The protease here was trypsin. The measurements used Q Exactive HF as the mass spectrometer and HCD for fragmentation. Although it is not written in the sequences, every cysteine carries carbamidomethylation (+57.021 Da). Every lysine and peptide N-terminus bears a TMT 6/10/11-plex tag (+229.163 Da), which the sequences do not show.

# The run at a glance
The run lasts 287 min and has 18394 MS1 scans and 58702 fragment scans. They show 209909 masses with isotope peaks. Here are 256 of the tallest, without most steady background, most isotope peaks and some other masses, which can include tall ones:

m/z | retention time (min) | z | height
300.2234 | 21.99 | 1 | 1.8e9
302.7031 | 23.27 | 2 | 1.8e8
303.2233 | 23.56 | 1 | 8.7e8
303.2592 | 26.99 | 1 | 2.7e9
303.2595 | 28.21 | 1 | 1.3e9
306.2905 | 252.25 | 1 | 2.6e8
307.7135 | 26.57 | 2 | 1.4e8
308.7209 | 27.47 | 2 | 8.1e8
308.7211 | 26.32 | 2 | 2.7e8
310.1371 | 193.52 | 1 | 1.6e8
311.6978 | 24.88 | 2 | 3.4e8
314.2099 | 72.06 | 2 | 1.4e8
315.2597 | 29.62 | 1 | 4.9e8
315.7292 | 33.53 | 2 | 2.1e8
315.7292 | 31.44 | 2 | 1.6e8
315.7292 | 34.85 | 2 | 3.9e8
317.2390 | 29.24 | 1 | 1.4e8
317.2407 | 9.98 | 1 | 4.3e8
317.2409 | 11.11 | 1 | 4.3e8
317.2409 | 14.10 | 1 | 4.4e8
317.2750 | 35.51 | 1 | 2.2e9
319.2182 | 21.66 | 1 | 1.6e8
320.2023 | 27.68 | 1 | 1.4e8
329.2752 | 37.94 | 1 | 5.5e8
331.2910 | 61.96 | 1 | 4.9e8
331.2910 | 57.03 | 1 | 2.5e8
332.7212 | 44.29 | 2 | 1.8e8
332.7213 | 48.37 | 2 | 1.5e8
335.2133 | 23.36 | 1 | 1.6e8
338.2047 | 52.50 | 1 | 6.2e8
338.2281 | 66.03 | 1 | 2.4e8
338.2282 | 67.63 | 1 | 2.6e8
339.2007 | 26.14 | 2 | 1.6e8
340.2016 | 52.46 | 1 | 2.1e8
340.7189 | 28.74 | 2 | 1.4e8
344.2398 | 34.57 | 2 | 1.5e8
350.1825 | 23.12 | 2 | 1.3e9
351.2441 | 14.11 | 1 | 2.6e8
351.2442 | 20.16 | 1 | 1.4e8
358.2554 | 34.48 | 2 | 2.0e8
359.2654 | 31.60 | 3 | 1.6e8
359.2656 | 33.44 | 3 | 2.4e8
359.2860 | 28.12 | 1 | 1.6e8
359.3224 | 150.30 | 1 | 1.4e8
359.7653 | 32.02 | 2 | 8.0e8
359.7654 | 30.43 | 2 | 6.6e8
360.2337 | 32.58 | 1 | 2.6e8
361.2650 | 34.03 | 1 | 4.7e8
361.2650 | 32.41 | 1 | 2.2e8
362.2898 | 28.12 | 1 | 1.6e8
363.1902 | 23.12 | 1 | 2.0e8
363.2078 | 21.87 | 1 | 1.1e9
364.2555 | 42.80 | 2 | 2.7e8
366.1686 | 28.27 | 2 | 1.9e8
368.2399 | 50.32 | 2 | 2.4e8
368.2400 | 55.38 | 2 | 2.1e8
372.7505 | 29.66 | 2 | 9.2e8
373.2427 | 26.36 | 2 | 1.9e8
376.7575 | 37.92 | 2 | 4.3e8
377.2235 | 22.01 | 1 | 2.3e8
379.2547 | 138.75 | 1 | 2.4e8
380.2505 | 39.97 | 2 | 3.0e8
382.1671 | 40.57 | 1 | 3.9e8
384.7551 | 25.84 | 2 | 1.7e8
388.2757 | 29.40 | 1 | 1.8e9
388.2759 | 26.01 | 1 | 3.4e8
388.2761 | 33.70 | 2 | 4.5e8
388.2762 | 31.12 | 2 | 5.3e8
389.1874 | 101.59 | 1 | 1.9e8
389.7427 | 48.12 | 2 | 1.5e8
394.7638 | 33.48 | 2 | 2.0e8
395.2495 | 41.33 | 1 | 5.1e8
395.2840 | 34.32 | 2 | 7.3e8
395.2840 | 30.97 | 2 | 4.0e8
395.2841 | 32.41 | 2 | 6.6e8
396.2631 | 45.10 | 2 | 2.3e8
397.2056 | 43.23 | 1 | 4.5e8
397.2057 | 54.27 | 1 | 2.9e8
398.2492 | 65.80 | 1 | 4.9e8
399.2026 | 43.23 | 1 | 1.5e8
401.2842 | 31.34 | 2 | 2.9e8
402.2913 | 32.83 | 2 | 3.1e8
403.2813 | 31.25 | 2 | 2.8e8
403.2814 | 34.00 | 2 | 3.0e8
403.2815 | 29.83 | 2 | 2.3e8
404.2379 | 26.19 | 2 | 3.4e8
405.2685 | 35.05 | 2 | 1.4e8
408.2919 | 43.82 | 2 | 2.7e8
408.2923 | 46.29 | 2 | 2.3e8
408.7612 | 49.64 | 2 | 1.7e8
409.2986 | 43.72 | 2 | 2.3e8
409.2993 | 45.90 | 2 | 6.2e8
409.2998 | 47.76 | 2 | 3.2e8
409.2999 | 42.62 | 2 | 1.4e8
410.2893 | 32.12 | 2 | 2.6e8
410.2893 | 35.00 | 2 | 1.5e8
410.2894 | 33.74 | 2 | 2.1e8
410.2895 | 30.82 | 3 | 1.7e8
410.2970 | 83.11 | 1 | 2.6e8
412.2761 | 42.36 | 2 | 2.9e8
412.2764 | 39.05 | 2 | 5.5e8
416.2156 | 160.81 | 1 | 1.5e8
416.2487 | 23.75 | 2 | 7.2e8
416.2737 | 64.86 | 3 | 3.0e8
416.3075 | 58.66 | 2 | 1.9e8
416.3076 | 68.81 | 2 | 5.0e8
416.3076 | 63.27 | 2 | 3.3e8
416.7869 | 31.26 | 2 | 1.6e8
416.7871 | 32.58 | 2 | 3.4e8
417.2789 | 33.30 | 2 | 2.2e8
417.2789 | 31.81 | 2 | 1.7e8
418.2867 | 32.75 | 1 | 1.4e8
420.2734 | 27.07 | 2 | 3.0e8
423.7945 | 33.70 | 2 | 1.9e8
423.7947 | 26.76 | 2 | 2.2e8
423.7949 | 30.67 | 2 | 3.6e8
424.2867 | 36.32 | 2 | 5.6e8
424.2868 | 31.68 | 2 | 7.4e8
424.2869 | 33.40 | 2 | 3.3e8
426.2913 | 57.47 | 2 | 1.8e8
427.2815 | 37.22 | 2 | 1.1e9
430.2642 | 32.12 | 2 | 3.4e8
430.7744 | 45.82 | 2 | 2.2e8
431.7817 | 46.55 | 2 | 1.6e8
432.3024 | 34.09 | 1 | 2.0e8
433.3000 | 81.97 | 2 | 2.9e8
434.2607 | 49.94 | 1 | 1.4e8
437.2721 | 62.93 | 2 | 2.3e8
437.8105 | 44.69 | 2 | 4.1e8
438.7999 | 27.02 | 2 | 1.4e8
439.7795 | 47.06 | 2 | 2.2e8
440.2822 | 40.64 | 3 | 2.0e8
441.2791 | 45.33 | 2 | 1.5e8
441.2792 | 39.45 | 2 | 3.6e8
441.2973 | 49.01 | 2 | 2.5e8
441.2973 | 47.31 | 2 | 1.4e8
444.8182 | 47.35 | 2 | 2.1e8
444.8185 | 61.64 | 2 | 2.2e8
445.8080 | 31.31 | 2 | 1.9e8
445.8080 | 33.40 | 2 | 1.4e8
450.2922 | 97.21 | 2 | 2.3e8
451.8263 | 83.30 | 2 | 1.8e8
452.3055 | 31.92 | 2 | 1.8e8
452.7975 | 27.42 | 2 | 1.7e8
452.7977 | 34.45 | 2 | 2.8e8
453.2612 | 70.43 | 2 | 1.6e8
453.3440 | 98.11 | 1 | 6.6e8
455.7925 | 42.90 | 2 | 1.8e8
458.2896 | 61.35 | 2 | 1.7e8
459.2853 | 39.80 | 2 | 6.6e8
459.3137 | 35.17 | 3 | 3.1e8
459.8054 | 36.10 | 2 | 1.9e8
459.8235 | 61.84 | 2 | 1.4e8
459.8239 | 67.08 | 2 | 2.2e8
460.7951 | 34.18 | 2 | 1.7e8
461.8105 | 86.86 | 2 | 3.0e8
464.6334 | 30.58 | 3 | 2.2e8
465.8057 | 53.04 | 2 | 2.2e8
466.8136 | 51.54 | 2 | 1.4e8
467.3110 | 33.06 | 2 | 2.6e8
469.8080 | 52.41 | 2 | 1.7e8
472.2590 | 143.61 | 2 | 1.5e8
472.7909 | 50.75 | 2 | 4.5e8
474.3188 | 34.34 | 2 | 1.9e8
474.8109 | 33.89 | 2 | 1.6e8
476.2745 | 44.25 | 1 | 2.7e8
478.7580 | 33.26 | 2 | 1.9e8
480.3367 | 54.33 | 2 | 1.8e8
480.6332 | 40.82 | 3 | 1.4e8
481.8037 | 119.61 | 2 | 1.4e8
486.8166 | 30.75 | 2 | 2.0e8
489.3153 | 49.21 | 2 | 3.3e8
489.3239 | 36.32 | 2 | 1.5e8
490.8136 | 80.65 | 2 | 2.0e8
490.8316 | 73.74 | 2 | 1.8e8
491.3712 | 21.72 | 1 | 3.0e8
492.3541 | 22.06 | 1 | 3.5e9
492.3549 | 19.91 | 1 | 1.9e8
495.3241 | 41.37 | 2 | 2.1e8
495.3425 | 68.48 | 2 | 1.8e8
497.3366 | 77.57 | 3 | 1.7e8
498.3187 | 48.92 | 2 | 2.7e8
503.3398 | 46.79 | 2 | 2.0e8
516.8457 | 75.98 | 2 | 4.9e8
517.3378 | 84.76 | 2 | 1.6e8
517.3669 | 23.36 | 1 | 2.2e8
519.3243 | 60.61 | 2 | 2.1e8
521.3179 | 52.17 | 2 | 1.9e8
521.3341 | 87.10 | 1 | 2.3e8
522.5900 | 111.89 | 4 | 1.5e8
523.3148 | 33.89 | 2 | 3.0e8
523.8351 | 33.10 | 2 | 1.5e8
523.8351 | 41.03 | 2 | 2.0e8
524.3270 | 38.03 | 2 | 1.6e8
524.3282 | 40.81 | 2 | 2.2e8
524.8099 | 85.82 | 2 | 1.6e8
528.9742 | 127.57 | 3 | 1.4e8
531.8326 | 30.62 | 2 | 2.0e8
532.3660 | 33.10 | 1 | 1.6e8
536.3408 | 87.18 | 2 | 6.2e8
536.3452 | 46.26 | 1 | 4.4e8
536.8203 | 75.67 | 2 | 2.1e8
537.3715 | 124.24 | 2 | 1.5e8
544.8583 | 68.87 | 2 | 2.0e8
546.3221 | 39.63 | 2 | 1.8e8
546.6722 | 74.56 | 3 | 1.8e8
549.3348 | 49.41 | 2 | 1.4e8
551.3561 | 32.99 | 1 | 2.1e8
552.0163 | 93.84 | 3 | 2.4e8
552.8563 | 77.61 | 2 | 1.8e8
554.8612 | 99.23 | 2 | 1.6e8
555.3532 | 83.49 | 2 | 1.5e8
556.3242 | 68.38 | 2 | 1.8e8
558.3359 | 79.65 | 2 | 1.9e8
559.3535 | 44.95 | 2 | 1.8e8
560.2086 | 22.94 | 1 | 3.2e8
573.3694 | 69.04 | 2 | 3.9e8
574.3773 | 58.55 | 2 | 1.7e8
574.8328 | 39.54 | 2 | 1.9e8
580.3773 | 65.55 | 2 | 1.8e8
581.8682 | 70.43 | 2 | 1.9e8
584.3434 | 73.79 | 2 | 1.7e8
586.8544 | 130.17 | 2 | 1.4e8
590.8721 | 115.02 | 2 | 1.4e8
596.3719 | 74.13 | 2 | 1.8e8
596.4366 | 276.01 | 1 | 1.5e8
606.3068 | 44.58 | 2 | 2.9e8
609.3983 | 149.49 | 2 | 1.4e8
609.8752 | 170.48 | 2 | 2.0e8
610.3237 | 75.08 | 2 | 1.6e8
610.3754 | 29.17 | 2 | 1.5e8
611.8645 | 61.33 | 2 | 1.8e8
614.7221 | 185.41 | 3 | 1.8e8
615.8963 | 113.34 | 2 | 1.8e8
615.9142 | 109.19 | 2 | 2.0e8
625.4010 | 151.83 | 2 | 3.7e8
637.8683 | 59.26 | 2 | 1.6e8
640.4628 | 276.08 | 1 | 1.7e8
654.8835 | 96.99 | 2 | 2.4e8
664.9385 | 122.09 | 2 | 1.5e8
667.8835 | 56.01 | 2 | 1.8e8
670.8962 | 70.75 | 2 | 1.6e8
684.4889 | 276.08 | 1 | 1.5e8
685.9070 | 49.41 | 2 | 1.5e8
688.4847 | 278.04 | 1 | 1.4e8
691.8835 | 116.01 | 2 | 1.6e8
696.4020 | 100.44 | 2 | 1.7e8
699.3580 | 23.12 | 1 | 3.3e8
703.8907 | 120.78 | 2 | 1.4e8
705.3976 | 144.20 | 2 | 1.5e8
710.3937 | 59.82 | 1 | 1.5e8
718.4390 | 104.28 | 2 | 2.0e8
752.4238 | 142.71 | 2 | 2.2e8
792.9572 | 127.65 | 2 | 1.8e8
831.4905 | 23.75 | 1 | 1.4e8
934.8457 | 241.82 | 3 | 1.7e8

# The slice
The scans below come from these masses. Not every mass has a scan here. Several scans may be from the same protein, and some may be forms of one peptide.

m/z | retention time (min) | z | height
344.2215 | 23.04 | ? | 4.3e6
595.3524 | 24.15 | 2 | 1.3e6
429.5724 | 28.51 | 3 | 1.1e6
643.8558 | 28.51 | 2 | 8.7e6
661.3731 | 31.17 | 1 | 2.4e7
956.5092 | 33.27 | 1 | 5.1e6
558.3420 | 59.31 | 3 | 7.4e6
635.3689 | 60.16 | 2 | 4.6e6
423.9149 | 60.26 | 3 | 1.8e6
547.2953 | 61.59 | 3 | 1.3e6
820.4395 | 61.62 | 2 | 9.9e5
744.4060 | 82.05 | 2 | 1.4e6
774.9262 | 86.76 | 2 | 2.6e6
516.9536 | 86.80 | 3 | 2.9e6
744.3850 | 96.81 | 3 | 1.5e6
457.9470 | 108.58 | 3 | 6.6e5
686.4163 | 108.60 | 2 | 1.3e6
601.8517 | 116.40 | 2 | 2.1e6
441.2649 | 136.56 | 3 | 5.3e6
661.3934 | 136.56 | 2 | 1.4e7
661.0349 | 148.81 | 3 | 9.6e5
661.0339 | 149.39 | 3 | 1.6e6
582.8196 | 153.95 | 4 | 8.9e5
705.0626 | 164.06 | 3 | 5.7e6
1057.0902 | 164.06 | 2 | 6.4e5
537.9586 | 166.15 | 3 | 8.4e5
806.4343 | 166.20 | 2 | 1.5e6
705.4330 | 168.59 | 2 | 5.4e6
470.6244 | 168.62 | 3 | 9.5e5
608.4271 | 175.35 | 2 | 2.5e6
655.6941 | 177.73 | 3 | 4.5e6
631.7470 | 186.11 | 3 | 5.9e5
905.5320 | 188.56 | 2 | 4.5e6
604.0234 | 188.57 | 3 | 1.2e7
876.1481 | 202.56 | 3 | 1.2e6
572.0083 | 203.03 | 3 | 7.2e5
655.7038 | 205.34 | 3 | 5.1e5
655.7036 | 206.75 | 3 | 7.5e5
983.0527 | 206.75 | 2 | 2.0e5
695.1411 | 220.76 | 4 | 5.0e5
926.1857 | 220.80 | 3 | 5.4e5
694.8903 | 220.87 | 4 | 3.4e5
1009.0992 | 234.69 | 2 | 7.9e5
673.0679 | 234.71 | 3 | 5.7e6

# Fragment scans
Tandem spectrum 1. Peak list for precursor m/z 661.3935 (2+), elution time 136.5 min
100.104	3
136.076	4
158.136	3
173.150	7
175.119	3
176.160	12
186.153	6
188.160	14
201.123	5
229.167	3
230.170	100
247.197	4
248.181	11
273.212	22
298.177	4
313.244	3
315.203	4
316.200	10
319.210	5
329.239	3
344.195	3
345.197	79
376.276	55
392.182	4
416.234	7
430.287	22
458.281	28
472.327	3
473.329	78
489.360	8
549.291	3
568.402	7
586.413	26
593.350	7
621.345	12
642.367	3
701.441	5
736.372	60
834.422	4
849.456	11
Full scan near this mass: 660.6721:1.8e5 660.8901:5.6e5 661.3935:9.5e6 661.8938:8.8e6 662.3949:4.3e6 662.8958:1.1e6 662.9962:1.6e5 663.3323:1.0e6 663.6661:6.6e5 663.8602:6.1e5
Peptide: DLYDLPK
Probability: 0.99
Lower-ranked matches: none
Ions assigned:
376.276	y1 +K
473.329	y2 +P
586.413	y3 +L
701.441	y4 +D
345.197	b1 +D
458.281	b2 +L
621.345	b3 +Y
736.372	b4 +D
849.456	b5 +L
568.402	y3-H2O
430.287	a2
593.350	a3
392.182	int. LYD
136.076	Y immonium
230.170	cleaved tag

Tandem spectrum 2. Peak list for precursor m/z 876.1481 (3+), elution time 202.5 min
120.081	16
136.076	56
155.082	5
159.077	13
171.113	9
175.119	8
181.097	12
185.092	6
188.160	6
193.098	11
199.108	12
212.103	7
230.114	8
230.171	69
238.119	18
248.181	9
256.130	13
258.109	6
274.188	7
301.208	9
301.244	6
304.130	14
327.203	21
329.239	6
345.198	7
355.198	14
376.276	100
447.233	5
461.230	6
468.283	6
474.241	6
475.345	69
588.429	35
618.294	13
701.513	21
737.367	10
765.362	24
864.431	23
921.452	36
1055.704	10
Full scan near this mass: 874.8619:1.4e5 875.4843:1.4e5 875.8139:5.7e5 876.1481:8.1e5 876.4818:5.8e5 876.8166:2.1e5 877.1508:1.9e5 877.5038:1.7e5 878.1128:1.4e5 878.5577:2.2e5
Peptide: DESGFVGYTGAADAPTGVLLVK via the M+1 peak
Probability: 0.99
Lower-ranked matches: none
Ions assigned:
376.276	y1 +K
475.345	y2 +V
588.429	y3 +L
701.513	y4 +L
1055.704	y8
345.198	b1 +D
474.241	b2 +E
618.294	b4 +SG
765.362	b5 +F
864.431	b6 +V
921.452	b7 +G
737.367	a5
159.077	int. TG
171.113	int. PT-CO
181.097	int. PT-H2O
199.108	int. PT
212.103	int. TGA-H2O
230.114	int. TGA
238.119	int. PTG-H2O
256.130	int. PTG
258.109	int. AAD
355.198	int. PTGV
468.283	int. PTGVL
120.081	F immonium
136.076	Y immonium
230.171	cleaved tag

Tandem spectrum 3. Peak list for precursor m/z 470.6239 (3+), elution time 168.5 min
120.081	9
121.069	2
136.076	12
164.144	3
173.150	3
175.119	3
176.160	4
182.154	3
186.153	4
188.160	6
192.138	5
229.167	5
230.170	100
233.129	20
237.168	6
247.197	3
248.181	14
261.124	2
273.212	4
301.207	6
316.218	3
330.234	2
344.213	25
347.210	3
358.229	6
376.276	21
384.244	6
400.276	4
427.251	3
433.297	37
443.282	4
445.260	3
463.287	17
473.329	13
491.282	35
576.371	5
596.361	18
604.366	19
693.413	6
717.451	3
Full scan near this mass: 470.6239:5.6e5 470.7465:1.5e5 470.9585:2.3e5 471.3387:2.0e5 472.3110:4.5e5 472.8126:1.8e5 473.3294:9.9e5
Peptide: NFLLPYGK
Probability: 0.99
Lower-ranked matches: none
Ions assigned:
376.276	y1 +K
433.297	y2 +G
596.361	y3 +Y
693.413	y4 +P
347.210	y4²⁺
344.213	b1 +N
491.282	b2 +F
604.366	b3 +L
717.451	b4 +L
316.218	a1
463.287	a2
576.371	a3
233.129	int. PY-CO
261.124	int. PY
120.081	F immonium
136.076	Y immonium
230.170	cleaved tag

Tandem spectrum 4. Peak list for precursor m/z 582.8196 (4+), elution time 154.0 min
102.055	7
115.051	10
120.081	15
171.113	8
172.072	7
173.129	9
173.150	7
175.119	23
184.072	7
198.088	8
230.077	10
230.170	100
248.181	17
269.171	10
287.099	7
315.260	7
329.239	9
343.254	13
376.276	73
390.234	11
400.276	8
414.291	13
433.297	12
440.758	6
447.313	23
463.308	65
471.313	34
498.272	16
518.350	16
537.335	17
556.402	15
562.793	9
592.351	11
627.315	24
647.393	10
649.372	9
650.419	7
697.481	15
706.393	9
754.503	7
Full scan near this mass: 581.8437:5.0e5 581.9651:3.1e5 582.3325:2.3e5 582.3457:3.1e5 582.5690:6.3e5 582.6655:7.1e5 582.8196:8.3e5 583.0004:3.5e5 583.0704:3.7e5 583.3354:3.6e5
Peptide: GIHIETDEEVQSLEAAK via the M+1 peak
Probability: 0.99
Lower-ranked matches: none
Ions assigned:
376.276	y1 +K
447.313	y2 +A
518.350	y3 +A
647.393	y4 +E
400.276	b2 +GI
537.335	b3 +H
269.171	b3²⁺
650.419	b4 +I
390.234	b5²⁺ +E
440.758	b6²⁺ +T
498.272	b7²⁺ +D
562.793	b8²⁺ +E
627.315	b9²⁺ +E
102.055	E immonium
230.170	cleaved tag

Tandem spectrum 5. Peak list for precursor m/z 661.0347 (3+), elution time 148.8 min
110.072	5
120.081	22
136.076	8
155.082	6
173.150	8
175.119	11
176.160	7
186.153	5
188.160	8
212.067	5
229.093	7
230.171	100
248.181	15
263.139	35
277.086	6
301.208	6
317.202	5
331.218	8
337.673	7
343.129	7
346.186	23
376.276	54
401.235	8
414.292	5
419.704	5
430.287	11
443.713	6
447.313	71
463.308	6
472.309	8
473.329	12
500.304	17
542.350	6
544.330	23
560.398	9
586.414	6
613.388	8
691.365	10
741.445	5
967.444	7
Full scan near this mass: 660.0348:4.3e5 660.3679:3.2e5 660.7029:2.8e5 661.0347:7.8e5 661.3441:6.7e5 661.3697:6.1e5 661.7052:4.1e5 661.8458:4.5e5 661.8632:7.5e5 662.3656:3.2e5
Peptide: TVNM(ox)M(ox)ELINNIAK
Probability: 0.99
Lower-ranked matches: none
Ions assigned:
376.276	y1 +K
447.313	y2 +A
560.398	y3 +I
331.218	b1 +T
430.287	b2 +V
544.330	b3 +N
691.365	b4 +M(ox)
967.444	b6 +M(ox)E
230.171	cleaved tag

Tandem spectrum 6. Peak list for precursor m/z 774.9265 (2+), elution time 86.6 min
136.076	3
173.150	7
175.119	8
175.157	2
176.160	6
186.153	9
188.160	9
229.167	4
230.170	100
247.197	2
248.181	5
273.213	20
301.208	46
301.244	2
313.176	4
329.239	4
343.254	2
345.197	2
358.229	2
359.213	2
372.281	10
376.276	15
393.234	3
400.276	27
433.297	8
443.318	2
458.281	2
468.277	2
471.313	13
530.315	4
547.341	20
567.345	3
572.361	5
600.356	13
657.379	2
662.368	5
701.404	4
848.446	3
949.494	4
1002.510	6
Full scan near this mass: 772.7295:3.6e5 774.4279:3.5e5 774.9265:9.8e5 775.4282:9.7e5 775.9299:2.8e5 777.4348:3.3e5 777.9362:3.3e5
Peptide: AVAETWDNGK
Probability: 0.99
Lower-ranked matches: none
Ions assigned:
376.276	y1 +K
433.297	y2 +G
547.341	y3 +N
662.368	y4 +D
848.446	y5 +W
949.494	y6 +T
301.208	b1 +A
400.276	b2 +V
471.313	b3 +A
600.356	b4 +E
701.404	b5 +T
1002.510	b7 +WD
530.315	y3-NH3
273.213	a1
372.281	a2
443.318	a3
572.361	a4
230.170	cleaved tag

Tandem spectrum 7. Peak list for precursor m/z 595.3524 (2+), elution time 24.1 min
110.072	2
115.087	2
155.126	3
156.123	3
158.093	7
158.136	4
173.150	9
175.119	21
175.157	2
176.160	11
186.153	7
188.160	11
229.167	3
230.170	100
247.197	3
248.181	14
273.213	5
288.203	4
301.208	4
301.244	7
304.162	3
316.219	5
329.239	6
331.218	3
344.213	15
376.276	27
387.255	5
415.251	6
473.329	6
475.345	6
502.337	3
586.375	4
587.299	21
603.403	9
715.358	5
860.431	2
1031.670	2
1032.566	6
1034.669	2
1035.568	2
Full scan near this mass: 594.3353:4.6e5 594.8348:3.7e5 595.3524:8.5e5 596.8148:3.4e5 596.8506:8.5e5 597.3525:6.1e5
Peptide: NAGDQVK
Probability: 0.99
Lower-ranked matches: none
Source protein: Fe2OG dioxygenase domain-containing protein (EMIHUDRAFT_71095, R1DKY9)
Ions assigned:
376.276	y1 +K
475.345	y2 +V
603.403	y3 +Q
344.213	b1 +N
415.251	b2 +A
587.299	b4 +GD
715.358	b5 +Q
586.375	y3-NH3
316.219	a1
387.255	a2
230.170	cleaved tag

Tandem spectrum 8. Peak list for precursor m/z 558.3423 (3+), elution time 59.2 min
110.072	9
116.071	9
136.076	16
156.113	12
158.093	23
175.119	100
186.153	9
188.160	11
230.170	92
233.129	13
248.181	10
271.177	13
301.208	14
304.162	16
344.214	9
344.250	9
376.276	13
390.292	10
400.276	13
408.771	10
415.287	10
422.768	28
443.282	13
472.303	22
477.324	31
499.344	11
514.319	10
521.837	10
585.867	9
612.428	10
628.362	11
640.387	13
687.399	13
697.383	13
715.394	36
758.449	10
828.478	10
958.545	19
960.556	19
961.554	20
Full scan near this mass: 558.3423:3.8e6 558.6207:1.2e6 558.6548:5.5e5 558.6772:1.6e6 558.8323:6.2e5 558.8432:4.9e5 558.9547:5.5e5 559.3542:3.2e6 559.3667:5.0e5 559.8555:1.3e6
Peptide: KGAEVVQNTIR
Probability: 0.99
Lower-ranked matches: none
Ions assigned:
175.119	y1 +R
422.768	b4²⁺
472.303	b5²⁺ +V
521.837	b6²⁺ +V
585.867	b7²⁺ +Q
158.093	y1-NH3
271.177	y2-NH3
230.170	cleaved tag

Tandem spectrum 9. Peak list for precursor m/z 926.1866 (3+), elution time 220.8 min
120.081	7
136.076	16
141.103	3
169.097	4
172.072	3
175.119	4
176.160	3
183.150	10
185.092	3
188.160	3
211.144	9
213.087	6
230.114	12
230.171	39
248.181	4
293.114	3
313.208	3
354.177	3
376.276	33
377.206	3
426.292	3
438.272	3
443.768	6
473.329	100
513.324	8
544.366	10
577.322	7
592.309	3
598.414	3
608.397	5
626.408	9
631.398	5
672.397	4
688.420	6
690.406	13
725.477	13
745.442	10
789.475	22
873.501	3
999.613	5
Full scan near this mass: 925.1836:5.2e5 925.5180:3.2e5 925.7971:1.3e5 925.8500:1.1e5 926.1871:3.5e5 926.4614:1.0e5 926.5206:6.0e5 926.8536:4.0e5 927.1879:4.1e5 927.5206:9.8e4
Peptide: M(ox)LSIVPLLNGGGLYETGAGGSAPK
Probability: 0.99
Lower-ranked matches: none
Ions assigned:
376.276	y1 +K
473.329	y2 +P
544.366	y3 +A
631.398	y4 +S
688.420	y5 +G
745.442	y6 +G
873.501	y8 +GA
377.206	b1 +M(ox)
577.322	b3 +LS
690.406	b4 +I
789.475	b5 +V
999.613	b7 +PL
426.292	b2-CH4SO
513.324	b3-CH4SO
626.408	b4-CH4SO
672.397	b4-H2O
725.477	b5-CH4SO
141.103	int. AP-CO
169.097	int. AP
172.072	int. NG
183.150	int. PL-CO
211.144	int. PL
230.114	int. TGA
293.114	int. YE
438.272	int. PLLN
136.076	Y immonium
230.171	cleaved tag

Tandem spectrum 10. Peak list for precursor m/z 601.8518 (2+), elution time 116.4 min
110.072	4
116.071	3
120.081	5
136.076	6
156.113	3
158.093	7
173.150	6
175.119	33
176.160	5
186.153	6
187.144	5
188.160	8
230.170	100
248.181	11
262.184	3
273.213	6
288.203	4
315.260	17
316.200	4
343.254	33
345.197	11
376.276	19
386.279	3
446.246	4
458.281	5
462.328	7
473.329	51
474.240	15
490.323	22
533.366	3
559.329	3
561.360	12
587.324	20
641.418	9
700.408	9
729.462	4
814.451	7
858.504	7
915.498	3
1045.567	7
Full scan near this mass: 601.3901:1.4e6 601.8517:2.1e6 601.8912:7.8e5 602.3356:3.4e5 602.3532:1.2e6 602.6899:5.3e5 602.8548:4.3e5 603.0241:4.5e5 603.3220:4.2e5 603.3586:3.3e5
Peptide: DELLNTIR
Probability: 0.99
Lower-ranked matches: none
Ions assigned:
175.119	y1 +R
288.203	y2 +I
729.462	y6
858.504	y7 +E
345.197	b1 +D
474.240	b2 +E
587.324	b3 +L
700.408	b4 +L
814.451	b5 +N
915.498	b6 +T
158.093	y1-NH3
446.246	a2
559.329	a3
230.170	cleaved tag

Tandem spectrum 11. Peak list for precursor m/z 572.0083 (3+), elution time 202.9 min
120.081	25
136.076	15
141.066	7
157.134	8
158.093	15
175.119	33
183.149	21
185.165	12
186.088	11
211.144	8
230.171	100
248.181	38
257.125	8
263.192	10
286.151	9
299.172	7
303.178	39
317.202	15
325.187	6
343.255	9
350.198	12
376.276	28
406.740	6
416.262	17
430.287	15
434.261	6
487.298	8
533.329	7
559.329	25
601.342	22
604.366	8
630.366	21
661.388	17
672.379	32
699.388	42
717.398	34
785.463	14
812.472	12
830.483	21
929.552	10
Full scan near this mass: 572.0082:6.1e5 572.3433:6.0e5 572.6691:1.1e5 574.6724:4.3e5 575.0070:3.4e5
Peptide: RMAELVLQGLAQR
Probability: 0.75
Lower-ranked matches: none
Ions assigned:
175.119	y1 +R
303.178	y2 +Q
487.298	y4 +LA
672.379	y6 +QG
785.463	y7 +L
717.398	b4
830.483	b5 +L
929.552	b6 +V
158.093	y1-NH3
286.151	y2-NH3
434.261	y8-NH3²⁺
699.388	b4-H2O
350.198	b4-H2O²⁺
812.472	b5-H2O
406.740	b5-H2O²⁺
299.172	int. LQG
230.171	cleaved tag

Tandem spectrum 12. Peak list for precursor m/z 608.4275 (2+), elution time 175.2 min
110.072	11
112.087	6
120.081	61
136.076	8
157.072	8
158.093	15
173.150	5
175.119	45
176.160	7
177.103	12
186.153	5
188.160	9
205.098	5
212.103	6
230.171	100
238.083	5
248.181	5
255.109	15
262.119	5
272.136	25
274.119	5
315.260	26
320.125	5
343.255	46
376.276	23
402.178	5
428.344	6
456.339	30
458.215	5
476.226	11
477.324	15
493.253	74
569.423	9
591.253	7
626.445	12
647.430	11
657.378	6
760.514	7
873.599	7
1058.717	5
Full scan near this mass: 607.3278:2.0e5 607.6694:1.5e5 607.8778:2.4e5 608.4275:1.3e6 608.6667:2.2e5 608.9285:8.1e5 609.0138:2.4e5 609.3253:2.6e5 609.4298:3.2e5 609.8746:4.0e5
Peptide: LLLGITK
Probability: 0.98
Lower-ranked matches: none
Ions assigned:
376.276	y1 +K
477.324	y2 +T
647.430	y4 +GI
760.514	y5 +L
873.599	y6 +L
343.255	b1 +L
456.339	b2 +L
569.423	b3 +L
626.445	b4 +G
315.260	a1
428.344	a2
230.171	cleaved tag

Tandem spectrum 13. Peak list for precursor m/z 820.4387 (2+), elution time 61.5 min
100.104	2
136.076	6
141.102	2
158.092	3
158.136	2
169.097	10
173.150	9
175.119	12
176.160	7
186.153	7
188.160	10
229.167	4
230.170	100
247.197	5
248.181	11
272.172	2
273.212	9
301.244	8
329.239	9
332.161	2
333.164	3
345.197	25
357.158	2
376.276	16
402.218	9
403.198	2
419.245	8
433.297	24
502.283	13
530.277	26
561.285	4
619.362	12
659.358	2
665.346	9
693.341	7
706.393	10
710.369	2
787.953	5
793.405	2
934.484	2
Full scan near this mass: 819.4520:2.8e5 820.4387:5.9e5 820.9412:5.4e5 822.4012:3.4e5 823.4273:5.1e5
Peptide: DGQYQLSGEGK
Probability: 0.99
Lower-ranked matches: none
Ions assigned:
376.276	y1 +K
433.297	y2 +G
619.362	y4 +GE
706.393	y5 +S
345.197	b1 +D
402.218	b2 +G
530.277	b3 +Q
693.341	b4 +Y
934.484	b6 +QL
502.283	a3
665.346	a4
136.076	Y immonium
230.170	cleaved tag

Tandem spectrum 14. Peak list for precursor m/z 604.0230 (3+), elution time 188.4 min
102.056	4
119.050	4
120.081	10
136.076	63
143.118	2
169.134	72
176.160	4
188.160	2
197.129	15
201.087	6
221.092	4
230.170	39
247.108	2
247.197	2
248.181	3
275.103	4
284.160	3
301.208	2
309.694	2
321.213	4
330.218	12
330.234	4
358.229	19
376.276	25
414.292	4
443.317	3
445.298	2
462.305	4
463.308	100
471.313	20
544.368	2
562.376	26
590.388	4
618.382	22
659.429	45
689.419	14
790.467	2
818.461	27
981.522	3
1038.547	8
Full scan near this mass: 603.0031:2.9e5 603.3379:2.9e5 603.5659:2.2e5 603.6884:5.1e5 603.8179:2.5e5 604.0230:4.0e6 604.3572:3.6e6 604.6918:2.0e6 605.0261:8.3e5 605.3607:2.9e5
Peptide: QLFAEYGLPVSK
Probability: 0.99
Lower-ranked matches: none
Ions assigned:
376.276	y1 +K
463.308	y2 +S
562.376	y3 +V
659.429	y4 +P
330.218	y4²⁺
358.229	b1 +Q
471.313	b2 +L
618.382	b3 +F
689.419	b4 +A
818.461	b5 +E
981.522	b6 +Y
1038.547	b7 +G
445.298	y2-H2O
544.368	y3-H2O
321.213	y4-H2O²⁺
330.234	a1
443.317	a2
590.388	a3
790.467	a5
169.134	int. PV-CO
197.129	int. PV
201.087	int. AE
221.092	int. YG
284.160	int. PVS
102.056	E immonium
120.081	F immonium
136.076	Y immonium
230.170	cleaved tag

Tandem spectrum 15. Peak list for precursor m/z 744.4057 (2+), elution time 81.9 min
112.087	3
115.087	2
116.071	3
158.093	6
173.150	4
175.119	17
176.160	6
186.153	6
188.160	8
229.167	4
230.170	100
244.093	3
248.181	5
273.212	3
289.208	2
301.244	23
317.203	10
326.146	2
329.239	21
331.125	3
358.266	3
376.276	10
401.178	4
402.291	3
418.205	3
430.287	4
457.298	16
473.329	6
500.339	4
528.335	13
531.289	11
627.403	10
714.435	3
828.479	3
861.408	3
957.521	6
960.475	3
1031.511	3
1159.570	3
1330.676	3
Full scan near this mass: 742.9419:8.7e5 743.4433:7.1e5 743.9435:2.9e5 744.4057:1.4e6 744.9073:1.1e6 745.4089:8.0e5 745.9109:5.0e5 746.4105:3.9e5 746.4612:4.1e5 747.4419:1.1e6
Peptide: VQAVSNELGGER
Probability: 0.99
Lower-ranked matches: none
Ions assigned:
175.119	y1 +R
418.205	y4 +GGE
531.289	y5 +L
861.408	y8 +SNE
960.475	y9 +V
1031.511	y10 +A
1159.570	y11 +Q
329.239	b1 +V
457.298	b2 +Q
528.335	b3 +A
627.403	b4 +V
714.435	b5 +S
828.479	b6 +N
957.521	b7 +E
158.093	y1-NH3
401.178	y4-NH3
301.244	a1
500.339	a3
244.093	int. NE
331.125	int. SNE
112.087	R-NH3 immonium
230.170	cleaved tag

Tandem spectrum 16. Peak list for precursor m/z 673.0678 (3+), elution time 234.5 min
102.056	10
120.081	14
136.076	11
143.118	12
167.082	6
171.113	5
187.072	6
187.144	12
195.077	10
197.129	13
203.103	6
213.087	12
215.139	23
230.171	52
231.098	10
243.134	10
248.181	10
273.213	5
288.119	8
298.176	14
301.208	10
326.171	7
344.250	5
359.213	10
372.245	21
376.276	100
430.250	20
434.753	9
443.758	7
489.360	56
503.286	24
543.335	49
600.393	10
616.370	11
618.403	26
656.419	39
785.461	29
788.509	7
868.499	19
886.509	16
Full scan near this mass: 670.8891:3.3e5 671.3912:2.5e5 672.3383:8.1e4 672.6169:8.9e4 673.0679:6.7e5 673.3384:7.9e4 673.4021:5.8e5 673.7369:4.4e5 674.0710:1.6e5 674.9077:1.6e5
Peptide: EALLETLTEGLEIK
Probability: 0.99
Lower-ranked matches: none
Ions assigned:
376.276	y1 +K
489.360	y2 +I
618.403	y3 +E
788.509	y5 +GL
359.213	b1 +E
430.250	b2 +A
543.335	b3 +L
656.419	b4 +L
785.461	b5 +E
886.509	b6 +T
600.393	y3-H2O
868.499	b6-H2O
143.118	int. GL-CO
171.113	int. GL
187.072	int. EG
187.144	int. TL-CO
197.129	int. TL-H2O
203.103	int. ET-CO
213.087	int. ET-H2O
215.139	int. TL
231.098	int. ET
243.134	int. LE
288.119	int. TEG
102.056	E immonium
230.171	cleaved tag

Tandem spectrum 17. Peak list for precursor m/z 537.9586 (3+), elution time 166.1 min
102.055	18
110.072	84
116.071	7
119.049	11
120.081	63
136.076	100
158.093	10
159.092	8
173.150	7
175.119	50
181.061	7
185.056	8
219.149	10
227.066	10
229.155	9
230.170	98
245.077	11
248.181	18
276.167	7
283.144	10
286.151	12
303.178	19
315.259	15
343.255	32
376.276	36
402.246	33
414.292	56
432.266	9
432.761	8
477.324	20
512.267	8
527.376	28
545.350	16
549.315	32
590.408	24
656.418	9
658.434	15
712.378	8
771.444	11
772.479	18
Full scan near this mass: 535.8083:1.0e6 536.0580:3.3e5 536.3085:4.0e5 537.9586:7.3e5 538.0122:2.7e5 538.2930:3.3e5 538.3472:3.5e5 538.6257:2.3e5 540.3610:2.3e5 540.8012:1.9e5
Peptide: IALEDEYFVQR
Probability: 0.99
Lower-ranked matches: none
Ions assigned:
175.119	y1 +R
303.178	y2 +Q
402.246	y3 +V
549.315	y4 +F
712.378	y5 +Y
343.255	b1 +I
414.292	b2 +A
527.376	b3 +L
656.418	b4 +E
771.444	b5 +D
158.093	y1-NH3
286.151	y2-NH3
315.259	a1
227.066	int. ED-H2O
245.077	int. ED
102.055	E immonium
120.081	F immonium
136.076	Y immonium
230.170	cleaved tag

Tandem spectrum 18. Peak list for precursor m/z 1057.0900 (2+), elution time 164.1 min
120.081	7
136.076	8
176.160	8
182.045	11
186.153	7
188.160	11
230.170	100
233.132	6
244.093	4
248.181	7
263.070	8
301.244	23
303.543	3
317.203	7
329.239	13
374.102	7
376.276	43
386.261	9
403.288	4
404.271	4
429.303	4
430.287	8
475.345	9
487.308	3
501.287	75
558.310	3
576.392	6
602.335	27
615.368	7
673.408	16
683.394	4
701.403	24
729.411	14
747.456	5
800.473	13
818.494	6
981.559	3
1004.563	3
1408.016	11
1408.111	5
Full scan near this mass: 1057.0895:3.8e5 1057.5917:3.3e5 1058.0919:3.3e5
Peptide: VGDTVVFGQYAGNTVK
Probability: 0.99
Lower-ranked matches: none
Ions assigned:
376.276	y1 +K
475.345	y2 +V
576.392	y3 +T
747.456	y5 +GN
818.494	y6 +A
981.559	y7 +Y
329.239	b1 +V
386.261	b2 +G
501.287	b3 +D
602.335	b4 +T
701.403	b5 +V
800.473	b6 +V
1004.563	b8 +FG
673.408	y4-NH3
683.394	b5-H2O
301.244	a1
120.081	F immonium
136.076	Y immonium
230.170	cleaved tag

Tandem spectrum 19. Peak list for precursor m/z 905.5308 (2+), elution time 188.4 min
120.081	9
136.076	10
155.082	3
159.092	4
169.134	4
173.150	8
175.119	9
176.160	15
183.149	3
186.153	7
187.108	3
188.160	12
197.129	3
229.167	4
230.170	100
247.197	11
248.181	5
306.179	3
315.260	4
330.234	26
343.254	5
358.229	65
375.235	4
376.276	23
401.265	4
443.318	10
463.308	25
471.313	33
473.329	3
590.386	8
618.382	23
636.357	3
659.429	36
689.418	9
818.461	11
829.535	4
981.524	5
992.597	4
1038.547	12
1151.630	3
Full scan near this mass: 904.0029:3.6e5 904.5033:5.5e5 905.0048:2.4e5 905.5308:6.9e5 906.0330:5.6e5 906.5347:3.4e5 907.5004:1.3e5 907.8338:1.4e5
Same neutral mass as scan 14, at another charge and at about the same time. Recurring here: that scan's b3, b4, b5, b6, b7, y1, y2 and y4.
Peptide: QLFAEYGLPVSK
Probability: 0.99
Lower-ranked matches: none
Ions assigned:
376.276	y1 +K
463.308	y2 +S
659.429	y4 +PV
829.535	y6 +GL
992.597	y7 +Y
358.229	b1 +Q
471.313	b2 +L
618.382	b3 +F
689.418	b4 +A
818.461	b5 +E
981.524	b6 +Y
1038.547	b7 +G
1151.630	b8 +L
330.234	a1
443.318	a2
590.386	a3
169.134	int. PV-CO
187.108	int. VS
197.129	int. PV
120.081	F immonium
136.076	Y immonium
230.170	cleaved tag

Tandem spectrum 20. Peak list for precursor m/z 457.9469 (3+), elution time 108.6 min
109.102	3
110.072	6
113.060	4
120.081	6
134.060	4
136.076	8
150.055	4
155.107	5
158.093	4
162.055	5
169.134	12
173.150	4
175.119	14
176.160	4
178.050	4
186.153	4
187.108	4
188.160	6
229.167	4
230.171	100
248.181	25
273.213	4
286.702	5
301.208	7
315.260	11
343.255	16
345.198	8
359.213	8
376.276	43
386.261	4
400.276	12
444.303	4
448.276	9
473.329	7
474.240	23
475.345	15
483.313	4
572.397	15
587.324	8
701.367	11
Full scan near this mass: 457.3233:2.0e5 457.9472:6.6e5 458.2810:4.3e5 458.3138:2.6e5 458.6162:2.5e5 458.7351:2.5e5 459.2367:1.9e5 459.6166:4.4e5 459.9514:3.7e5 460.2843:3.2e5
Peptide: EDLNVPVK
Probability: 0.99
Lower-ranked matches: none
Ions assigned:
376.276	y1 +K
475.345	y2 +V
572.397	y3 +P
286.702	y3²⁺
359.213	b1 +E
474.240	b2 +D
587.324	b3 +L
701.367	b4 +N
230.171	cleaved tag

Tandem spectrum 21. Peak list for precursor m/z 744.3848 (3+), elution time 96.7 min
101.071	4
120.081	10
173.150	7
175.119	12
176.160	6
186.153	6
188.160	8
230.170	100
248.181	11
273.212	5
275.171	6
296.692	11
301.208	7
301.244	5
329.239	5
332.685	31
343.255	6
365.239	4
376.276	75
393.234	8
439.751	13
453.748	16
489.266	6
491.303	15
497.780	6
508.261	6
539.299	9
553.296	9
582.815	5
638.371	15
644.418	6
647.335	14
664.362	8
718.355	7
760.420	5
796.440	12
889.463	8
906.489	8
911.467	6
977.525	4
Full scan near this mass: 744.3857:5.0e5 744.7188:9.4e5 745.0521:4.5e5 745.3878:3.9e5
Peptide: YRDLEAQSQDGTFDK
Probability: 0.99
Lower-ranked matches: none
Ions assigned:
376.276	y1 +K
491.303	y2 +D
638.371	y3 +F
796.440	y5 +GT
911.467	y6 +D
393.234	b1 +Y
275.171	b2²⁺ +R
664.362	b3 +D
332.685	b3²⁺
906.489	b5 +LE
453.748	b5²⁺
977.525	b6 +A
489.266	b6²⁺
553.296	b7²⁺ +Q
718.355	b10²⁺ +SQD
647.335	b3-NH3
760.420	b4-NH3
889.463	b5-NH3
365.239	a1
101.071	Q immonium
120.081	F immonium
230.170	cleaved tag

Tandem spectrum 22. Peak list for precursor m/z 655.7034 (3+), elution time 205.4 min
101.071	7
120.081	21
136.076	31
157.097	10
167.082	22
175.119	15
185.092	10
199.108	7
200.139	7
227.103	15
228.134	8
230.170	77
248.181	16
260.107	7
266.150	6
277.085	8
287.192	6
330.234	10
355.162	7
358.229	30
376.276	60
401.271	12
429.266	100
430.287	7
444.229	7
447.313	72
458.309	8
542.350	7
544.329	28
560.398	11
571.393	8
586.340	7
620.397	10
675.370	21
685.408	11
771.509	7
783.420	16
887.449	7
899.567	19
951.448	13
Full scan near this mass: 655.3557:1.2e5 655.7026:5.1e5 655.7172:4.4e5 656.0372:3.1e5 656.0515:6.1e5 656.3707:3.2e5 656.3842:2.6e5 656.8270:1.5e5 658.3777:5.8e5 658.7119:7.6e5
Relative to scan 5, this peptide measures about 15.99 Da lighter. The peaks in common include scan 5's b2, b3, y1, y2 and y3. Shifted by that mass: that scan's b4 to 675.370, b6 to 951.448.
Peptide: TVNMM(ox)ELINNIAK
Probability: 0.98
Lower-ranked matches: none
Ions assigned:
376.276	y1 +K
447.313	y2 +A
560.398	y3 +I
430.287	b2 +TV
544.329	b3 +N
675.370	b4 +M
951.448	b6 +M(ox)E
887.449	b6-CH4SO
230.170	cleaved tag

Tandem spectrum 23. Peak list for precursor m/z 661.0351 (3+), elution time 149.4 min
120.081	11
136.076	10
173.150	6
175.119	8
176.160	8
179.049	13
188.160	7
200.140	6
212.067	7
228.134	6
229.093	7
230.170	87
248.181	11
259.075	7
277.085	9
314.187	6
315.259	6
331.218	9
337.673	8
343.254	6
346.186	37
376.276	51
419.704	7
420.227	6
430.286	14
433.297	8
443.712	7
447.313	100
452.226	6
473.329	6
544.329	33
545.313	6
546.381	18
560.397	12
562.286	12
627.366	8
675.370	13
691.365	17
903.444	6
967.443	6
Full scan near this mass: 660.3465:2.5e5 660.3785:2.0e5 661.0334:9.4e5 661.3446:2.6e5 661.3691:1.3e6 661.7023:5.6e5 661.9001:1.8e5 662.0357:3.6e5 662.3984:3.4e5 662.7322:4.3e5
The same precursor as scan 5. Shared peaks include that scan's b1, b2, b3, b4, b6, y1, y2 and y3.
Peptide: TVNM(ox)M(ox)ELINNIAK
Probability: 0.99
Lower-ranked matches: none
Ions assigned:
376.276	y1 +K
447.313	y2 +A
560.397	y3 +I
331.218	b1 +T
430.286	b2 +V
544.329	b3 +N
691.365	b4 +M(ox)
967.443	b6 +M(ox)E
627.366	b4-CH4SO
903.444	b6-CH4SO
230.170	cleaved tag

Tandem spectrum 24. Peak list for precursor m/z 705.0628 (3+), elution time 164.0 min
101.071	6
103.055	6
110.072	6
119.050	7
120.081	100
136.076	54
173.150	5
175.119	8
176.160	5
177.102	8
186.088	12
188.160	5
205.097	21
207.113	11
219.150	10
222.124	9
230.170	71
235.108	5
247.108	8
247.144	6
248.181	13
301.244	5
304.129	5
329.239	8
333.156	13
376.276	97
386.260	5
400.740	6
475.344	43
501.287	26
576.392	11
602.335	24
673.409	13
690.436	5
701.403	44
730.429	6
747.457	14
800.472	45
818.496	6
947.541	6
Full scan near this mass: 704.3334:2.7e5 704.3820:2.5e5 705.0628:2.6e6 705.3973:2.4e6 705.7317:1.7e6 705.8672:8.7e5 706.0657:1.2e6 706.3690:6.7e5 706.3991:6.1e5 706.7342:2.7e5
Same neutral mass as scan 18, at another charge and at about the same time. Recurring here: scan 18's b4, b5, b6, y1, y2, y3, y5 and y6.
Peptide: VGDTVVFGQYAGNTVK
Probability: 0.99
Lower-ranked matches: none
Ions assigned:
376.276	y1 +K
475.344	y2 +V
576.392	y3 +T
690.436	y4 +N
747.457	y5 +G
818.496	y6 +A
329.239	b1 +V
386.260	b2 +G
501.287	b3 +D
602.335	b4 +T
701.403	b5 +V
800.472	b6 +V
947.541	b7 +F
673.409	y4-NH3
730.429	y5-NH3
301.244	a1
177.102	int. FG-CO
186.088	int. GQ
205.097	int. FG
207.113	int. YA-CO
219.150	int. VF-CO
235.108	int. YA
247.144	int. VF
333.156	int. FGQ
101.071	Q immonium
120.081	F immonium
136.076	Y immonium
230.170	cleaved tag

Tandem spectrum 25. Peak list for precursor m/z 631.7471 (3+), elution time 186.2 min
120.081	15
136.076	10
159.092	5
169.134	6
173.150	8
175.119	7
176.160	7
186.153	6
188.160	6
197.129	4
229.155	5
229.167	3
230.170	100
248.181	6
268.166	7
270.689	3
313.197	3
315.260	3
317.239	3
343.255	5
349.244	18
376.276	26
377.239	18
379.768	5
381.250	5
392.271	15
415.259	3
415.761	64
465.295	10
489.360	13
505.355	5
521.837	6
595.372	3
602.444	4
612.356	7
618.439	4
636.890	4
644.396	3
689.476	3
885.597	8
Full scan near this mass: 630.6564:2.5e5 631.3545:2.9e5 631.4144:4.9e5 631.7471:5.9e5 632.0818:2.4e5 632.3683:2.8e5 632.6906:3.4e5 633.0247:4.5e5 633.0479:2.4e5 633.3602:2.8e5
Peptide: KQDVIFTILK via the M+1 peak
Probability: 0.99
Lower-ranked matches: none
Ions assigned:
376.276	y1 +K
489.360	y2 +L
602.444	y3 +I
415.761	b3²⁺ +KQD
465.295	b4²⁺ +V
521.837	b5²⁺ +I
595.372	b6²⁺ +F
644.396	y9-H2O²⁺
349.244	b2-H2O²⁺
636.890	b7-H2O²⁺
120.081	F immonium
230.170	cleaved tag

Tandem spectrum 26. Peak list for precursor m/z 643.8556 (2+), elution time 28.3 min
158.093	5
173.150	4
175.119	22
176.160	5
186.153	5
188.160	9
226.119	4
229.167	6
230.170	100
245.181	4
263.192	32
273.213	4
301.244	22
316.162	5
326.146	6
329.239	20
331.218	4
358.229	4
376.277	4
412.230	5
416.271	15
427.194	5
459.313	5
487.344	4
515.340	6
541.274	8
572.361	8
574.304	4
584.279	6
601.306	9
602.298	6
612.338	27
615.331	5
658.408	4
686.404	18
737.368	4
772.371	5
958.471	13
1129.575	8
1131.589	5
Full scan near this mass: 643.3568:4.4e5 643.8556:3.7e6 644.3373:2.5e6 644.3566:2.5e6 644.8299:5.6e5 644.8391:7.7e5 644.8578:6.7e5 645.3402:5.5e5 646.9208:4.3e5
Peptide: VSVGNPGSGQR
Probability: 0.99
Lower-ranked matches: none
Ions assigned:
175.119	y1 +R
601.306	y6
772.371	y8 +GN
958.471	y10 +SV
329.239	b1 +V
416.271	b2 +S
515.340	b3 +V
572.361	b4 +G
686.404	b5 +N
158.093	y1-NH3
584.279	y6-NH3
301.244	a1
487.344	a3
658.408	a5
326.146	int. GNPG
427.194	int. PGSGQ
230.170	cleaved tag

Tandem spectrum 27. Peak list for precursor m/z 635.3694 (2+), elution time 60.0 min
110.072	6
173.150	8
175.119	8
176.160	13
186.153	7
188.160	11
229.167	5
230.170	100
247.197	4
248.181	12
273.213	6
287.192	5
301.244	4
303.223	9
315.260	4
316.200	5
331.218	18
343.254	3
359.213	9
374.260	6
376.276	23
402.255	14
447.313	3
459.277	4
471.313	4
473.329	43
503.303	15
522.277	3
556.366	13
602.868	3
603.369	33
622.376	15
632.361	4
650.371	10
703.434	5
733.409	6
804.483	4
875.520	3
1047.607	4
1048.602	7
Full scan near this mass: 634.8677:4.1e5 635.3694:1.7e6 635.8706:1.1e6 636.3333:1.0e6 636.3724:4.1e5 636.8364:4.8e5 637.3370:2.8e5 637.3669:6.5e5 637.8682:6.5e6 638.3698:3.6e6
Peptide: TATFM(ox)PK
Probability: 0.99
Lower-ranked matches: none
Ions assigned:
376.276	y1 +K
473.329	y2 +P
331.218	b1 +T
402.255	b2 +A
503.303	b3 +T
650.371	b4 +F
556.366	y3-CH4SO
703.434	y4-CH4SO
804.483	y5-CH4SO
875.520	y6-CH4SO
632.361	b4-H2O
733.409	b5-CH4SO
303.223	a1
374.260	a2
622.376	a4
603.369	p-CH4SO²⁺
230.170	cleaved tag

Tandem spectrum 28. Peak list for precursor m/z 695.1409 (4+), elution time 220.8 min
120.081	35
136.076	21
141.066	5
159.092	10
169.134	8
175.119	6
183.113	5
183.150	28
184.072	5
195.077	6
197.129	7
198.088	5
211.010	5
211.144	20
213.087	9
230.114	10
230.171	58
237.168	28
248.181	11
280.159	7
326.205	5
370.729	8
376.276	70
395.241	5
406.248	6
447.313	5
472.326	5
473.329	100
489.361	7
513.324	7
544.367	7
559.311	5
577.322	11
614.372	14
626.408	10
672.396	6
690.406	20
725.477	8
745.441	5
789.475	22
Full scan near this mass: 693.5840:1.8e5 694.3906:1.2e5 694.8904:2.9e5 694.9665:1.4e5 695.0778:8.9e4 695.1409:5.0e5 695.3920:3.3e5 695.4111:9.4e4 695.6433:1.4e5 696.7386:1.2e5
Peptide: M(ox)LSIVPLLNGGGLYETGAGGSAPK via the M+1 peak
Probability: 0.85
Lower-ranked matches: none
Ions assigned:
376.276	y1 +K
473.329	y2 +P
237.168	y2²⁺
544.367	y3 +A
745.441	y6 +GGS
577.322	b3 +M(ox)LS
690.406	b4 +I
789.475	b5 +V
614.372	y4-NH3
513.324	b3-CH4SO
559.311	b3-H2O
626.408	b4-CH4SO
672.396	b4-H2O
725.477	b5-CH4SO
169.134	int. VP-CO
183.150	int. PL-CO
197.129	int. VP
211.144	int. PL
230.114	int. TGA
136.076	Y immonium
230.171	cleaved tag

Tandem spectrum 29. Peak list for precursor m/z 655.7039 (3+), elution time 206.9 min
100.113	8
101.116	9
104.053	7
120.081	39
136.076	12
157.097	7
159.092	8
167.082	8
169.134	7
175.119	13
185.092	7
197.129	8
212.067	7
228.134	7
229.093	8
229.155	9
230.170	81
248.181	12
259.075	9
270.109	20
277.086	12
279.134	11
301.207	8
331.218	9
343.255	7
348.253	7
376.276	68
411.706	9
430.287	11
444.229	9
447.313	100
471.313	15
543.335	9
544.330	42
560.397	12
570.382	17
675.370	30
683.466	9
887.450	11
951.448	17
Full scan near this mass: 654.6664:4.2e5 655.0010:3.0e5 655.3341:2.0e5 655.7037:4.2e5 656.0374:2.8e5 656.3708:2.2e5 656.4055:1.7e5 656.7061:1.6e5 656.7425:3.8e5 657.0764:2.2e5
The same precursor as scan 22. Recurring here: scan 22's b2, b3, b4, b6, y1, y2 and y3.
Peptide: TVNMM(ox)ELINNIAK
Probability: 0.98
Lower-ranked matches: none
Ions assigned:
376.276	y1 +K
447.313	y2 +A
560.397	y3 +I
331.218	b1 +T
430.287	b2 +V
544.330	b3 +N
675.370	b4 +M
951.448	b6 +M(ox)E
887.450	b6-CH4SO
228.134	int. IN
229.093	int. NN
259.075	int. M(ox)E-H2O
277.086	int. M(ox)E
104.053	M immonium
230.170	cleaved tag

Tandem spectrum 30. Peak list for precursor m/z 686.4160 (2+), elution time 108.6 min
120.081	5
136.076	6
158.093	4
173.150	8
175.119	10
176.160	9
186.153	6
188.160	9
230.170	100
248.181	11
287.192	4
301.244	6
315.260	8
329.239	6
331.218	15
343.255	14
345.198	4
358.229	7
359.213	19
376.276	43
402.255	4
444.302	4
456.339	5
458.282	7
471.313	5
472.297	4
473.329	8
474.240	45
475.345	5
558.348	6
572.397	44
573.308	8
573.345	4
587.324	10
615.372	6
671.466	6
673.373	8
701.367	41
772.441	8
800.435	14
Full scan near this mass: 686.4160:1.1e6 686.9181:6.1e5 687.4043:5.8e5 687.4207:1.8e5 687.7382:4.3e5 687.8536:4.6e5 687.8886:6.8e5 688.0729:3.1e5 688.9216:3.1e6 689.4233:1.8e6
Same neutral mass as scan 20, at another charge and at about the same time. Shared peaks include that scan's b1, b2, b3, b4, y1, y2 and y3.
Peptide: EDLNVPVK
Probability: 0.99
Lower-ranked matches: none
Ions assigned:
376.276	y1 +K
475.345	y2 +V
572.397	y3 +P
671.466	y4 +V
359.213	b1 +E
474.240	b2 +D
587.324	b3 +L
701.367	b4 +N
800.435	b5 +V
331.218	a1
673.373	a4
772.441	a5
230.170	cleaved tag

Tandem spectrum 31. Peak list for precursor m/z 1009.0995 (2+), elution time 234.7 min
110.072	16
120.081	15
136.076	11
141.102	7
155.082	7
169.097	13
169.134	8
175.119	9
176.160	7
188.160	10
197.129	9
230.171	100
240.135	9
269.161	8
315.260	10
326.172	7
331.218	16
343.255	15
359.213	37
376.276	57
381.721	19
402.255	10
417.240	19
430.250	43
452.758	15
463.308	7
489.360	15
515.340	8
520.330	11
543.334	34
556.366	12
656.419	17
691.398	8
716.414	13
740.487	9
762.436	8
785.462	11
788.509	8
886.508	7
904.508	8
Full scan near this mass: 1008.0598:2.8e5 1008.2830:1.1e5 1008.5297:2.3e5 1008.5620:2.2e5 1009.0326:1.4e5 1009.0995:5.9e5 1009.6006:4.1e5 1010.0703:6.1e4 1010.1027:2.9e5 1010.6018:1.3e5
The same neutral mass as scan 16, at another charge and at about the same time. Shared peaks include scan 16's b2, b3, b4, b5, b6, y1, y2 and y5.
Peptide: EALLETLTEGLEIK
Probability: 0.99
Lower-ranked matches: none
Ions assigned:
376.276	y1 +K
489.360	y2 +I
788.509	y5 +GLE
359.213	b1 +E
430.250	b2 +A
543.334	b3 +L
656.419	b4 +L
785.462	b5 +E
886.508	b6 +T
331.218	a1
402.255	a2
515.340	a3
230.171	cleaved tag

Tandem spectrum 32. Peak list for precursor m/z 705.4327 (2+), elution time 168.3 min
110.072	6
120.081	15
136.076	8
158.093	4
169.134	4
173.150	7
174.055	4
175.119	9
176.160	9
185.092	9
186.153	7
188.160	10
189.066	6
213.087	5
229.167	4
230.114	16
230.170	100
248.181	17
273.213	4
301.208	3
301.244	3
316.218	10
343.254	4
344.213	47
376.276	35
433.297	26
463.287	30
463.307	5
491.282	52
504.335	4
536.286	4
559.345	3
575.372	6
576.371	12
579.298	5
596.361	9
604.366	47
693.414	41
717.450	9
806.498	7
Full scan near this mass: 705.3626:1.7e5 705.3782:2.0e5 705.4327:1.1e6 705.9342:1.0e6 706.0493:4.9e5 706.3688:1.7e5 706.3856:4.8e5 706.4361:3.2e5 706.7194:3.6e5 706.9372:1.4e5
The same neutral mass as scan 3, in a different charge state and at about the same time. The peaks in common include scan 3's b1, b2, b3, b4, y1, y2, y3 and y4.
Peptide: NFLLPYGK
Probability: 0.99
Lower-ranked matches: none
Ions assigned:
376.276	y1 +K
433.297	y2 +G
596.361	y3 +Y
693.414	y4 +P
806.498	y5 +L
344.213	b1 +N
491.282	b2 +F
604.366	b3 +L
717.450	b4 +L
316.218	a1
463.287	a2
576.371	a3
120.081	F immonium
136.076	Y immonium
230.170	cleaved tag

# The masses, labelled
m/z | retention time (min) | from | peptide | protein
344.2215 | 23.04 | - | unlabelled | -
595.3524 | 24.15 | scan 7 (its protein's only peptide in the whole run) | NAGDQVK | Fe2OG dioxygenase domain-containing protein (R1DKY9) (rests on one peptide)
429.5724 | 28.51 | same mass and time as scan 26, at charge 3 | VSVGNPGSGQR | -
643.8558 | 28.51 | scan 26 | VSVGNPGSGQR | -
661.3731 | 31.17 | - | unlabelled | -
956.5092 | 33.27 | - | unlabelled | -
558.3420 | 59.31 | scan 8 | KGAEVVQNTIR | -
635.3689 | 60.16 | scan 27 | TATFM(ox)PK | -
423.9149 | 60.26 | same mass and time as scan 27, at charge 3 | TATFM(ox)PK | -
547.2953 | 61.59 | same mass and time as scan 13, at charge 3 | DGQYQLSGEGK | -
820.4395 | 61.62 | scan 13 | DGQYQLSGEGK | -
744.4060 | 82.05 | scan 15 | VQAVSNELGGER | -
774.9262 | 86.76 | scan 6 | AVAETWDNGK | -
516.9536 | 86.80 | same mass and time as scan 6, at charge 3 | AVAETWDNGK | -
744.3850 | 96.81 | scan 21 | YRDLEAQSQDGTFDK | -
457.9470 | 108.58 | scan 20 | EDLNVPVK | -
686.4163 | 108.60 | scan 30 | EDLNVPVK | -
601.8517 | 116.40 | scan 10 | DELLNTIR | -
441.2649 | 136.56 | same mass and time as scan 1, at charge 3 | DLYDLPK | -
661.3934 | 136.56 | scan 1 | DLYDLPK | -
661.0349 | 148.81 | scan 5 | TVNM(ox)M(ox)ELINNIAK | -
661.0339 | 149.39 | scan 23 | TVNM(ox)M(ox)ELINNIAK | -
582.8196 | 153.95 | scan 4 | GIHIETDEEVQSLEAAK via the M+1 peak | -
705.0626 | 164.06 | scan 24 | VGDTVVFGQYAGNTVK | -
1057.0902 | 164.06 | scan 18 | VGDTVVFGQYAGNTVK | -
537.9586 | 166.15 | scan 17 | IALEDEYFVQR | -
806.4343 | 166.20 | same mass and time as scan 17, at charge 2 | IALEDEYFVQR | -
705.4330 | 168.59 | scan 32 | NFLLPYGK | -
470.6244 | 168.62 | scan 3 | NFLLPYGK | -
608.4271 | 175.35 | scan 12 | LLLGITK | -
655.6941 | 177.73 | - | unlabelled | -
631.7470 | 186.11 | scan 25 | KQDVIFTILK via the M+1 peak | -
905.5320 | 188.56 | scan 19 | QLFAEYGLPVSK | -
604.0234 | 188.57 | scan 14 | QLFAEYGLPVSK | -
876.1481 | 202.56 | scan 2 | DESGFVGYTGAADAPTGVLLVK via the M+1 peak | -
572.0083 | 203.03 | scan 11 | RMAELVLQGLAQR (uncertain) | -
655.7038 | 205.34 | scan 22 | TVNMM(ox)ELINNIAK | -
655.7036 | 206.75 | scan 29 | TVNMM(ox)ELINNIAK | -
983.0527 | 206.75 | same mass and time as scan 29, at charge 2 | TVNMM(ox)ELINNIAK | -
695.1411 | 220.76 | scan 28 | M(ox)LSIVPLLNGGGLYETGAGGSAPK via the M+1 peak | -
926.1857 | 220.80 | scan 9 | M(ox)LSIVPLLNGGGLYETGAGGSAPK | -
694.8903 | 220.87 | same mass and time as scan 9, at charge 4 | M(ox)LSIVPLLNGGGLYETGAGGSAPK | -
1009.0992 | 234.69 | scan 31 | EALLETLTEGLEIK | -
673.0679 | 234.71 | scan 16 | EALLETLTEGLEIK | -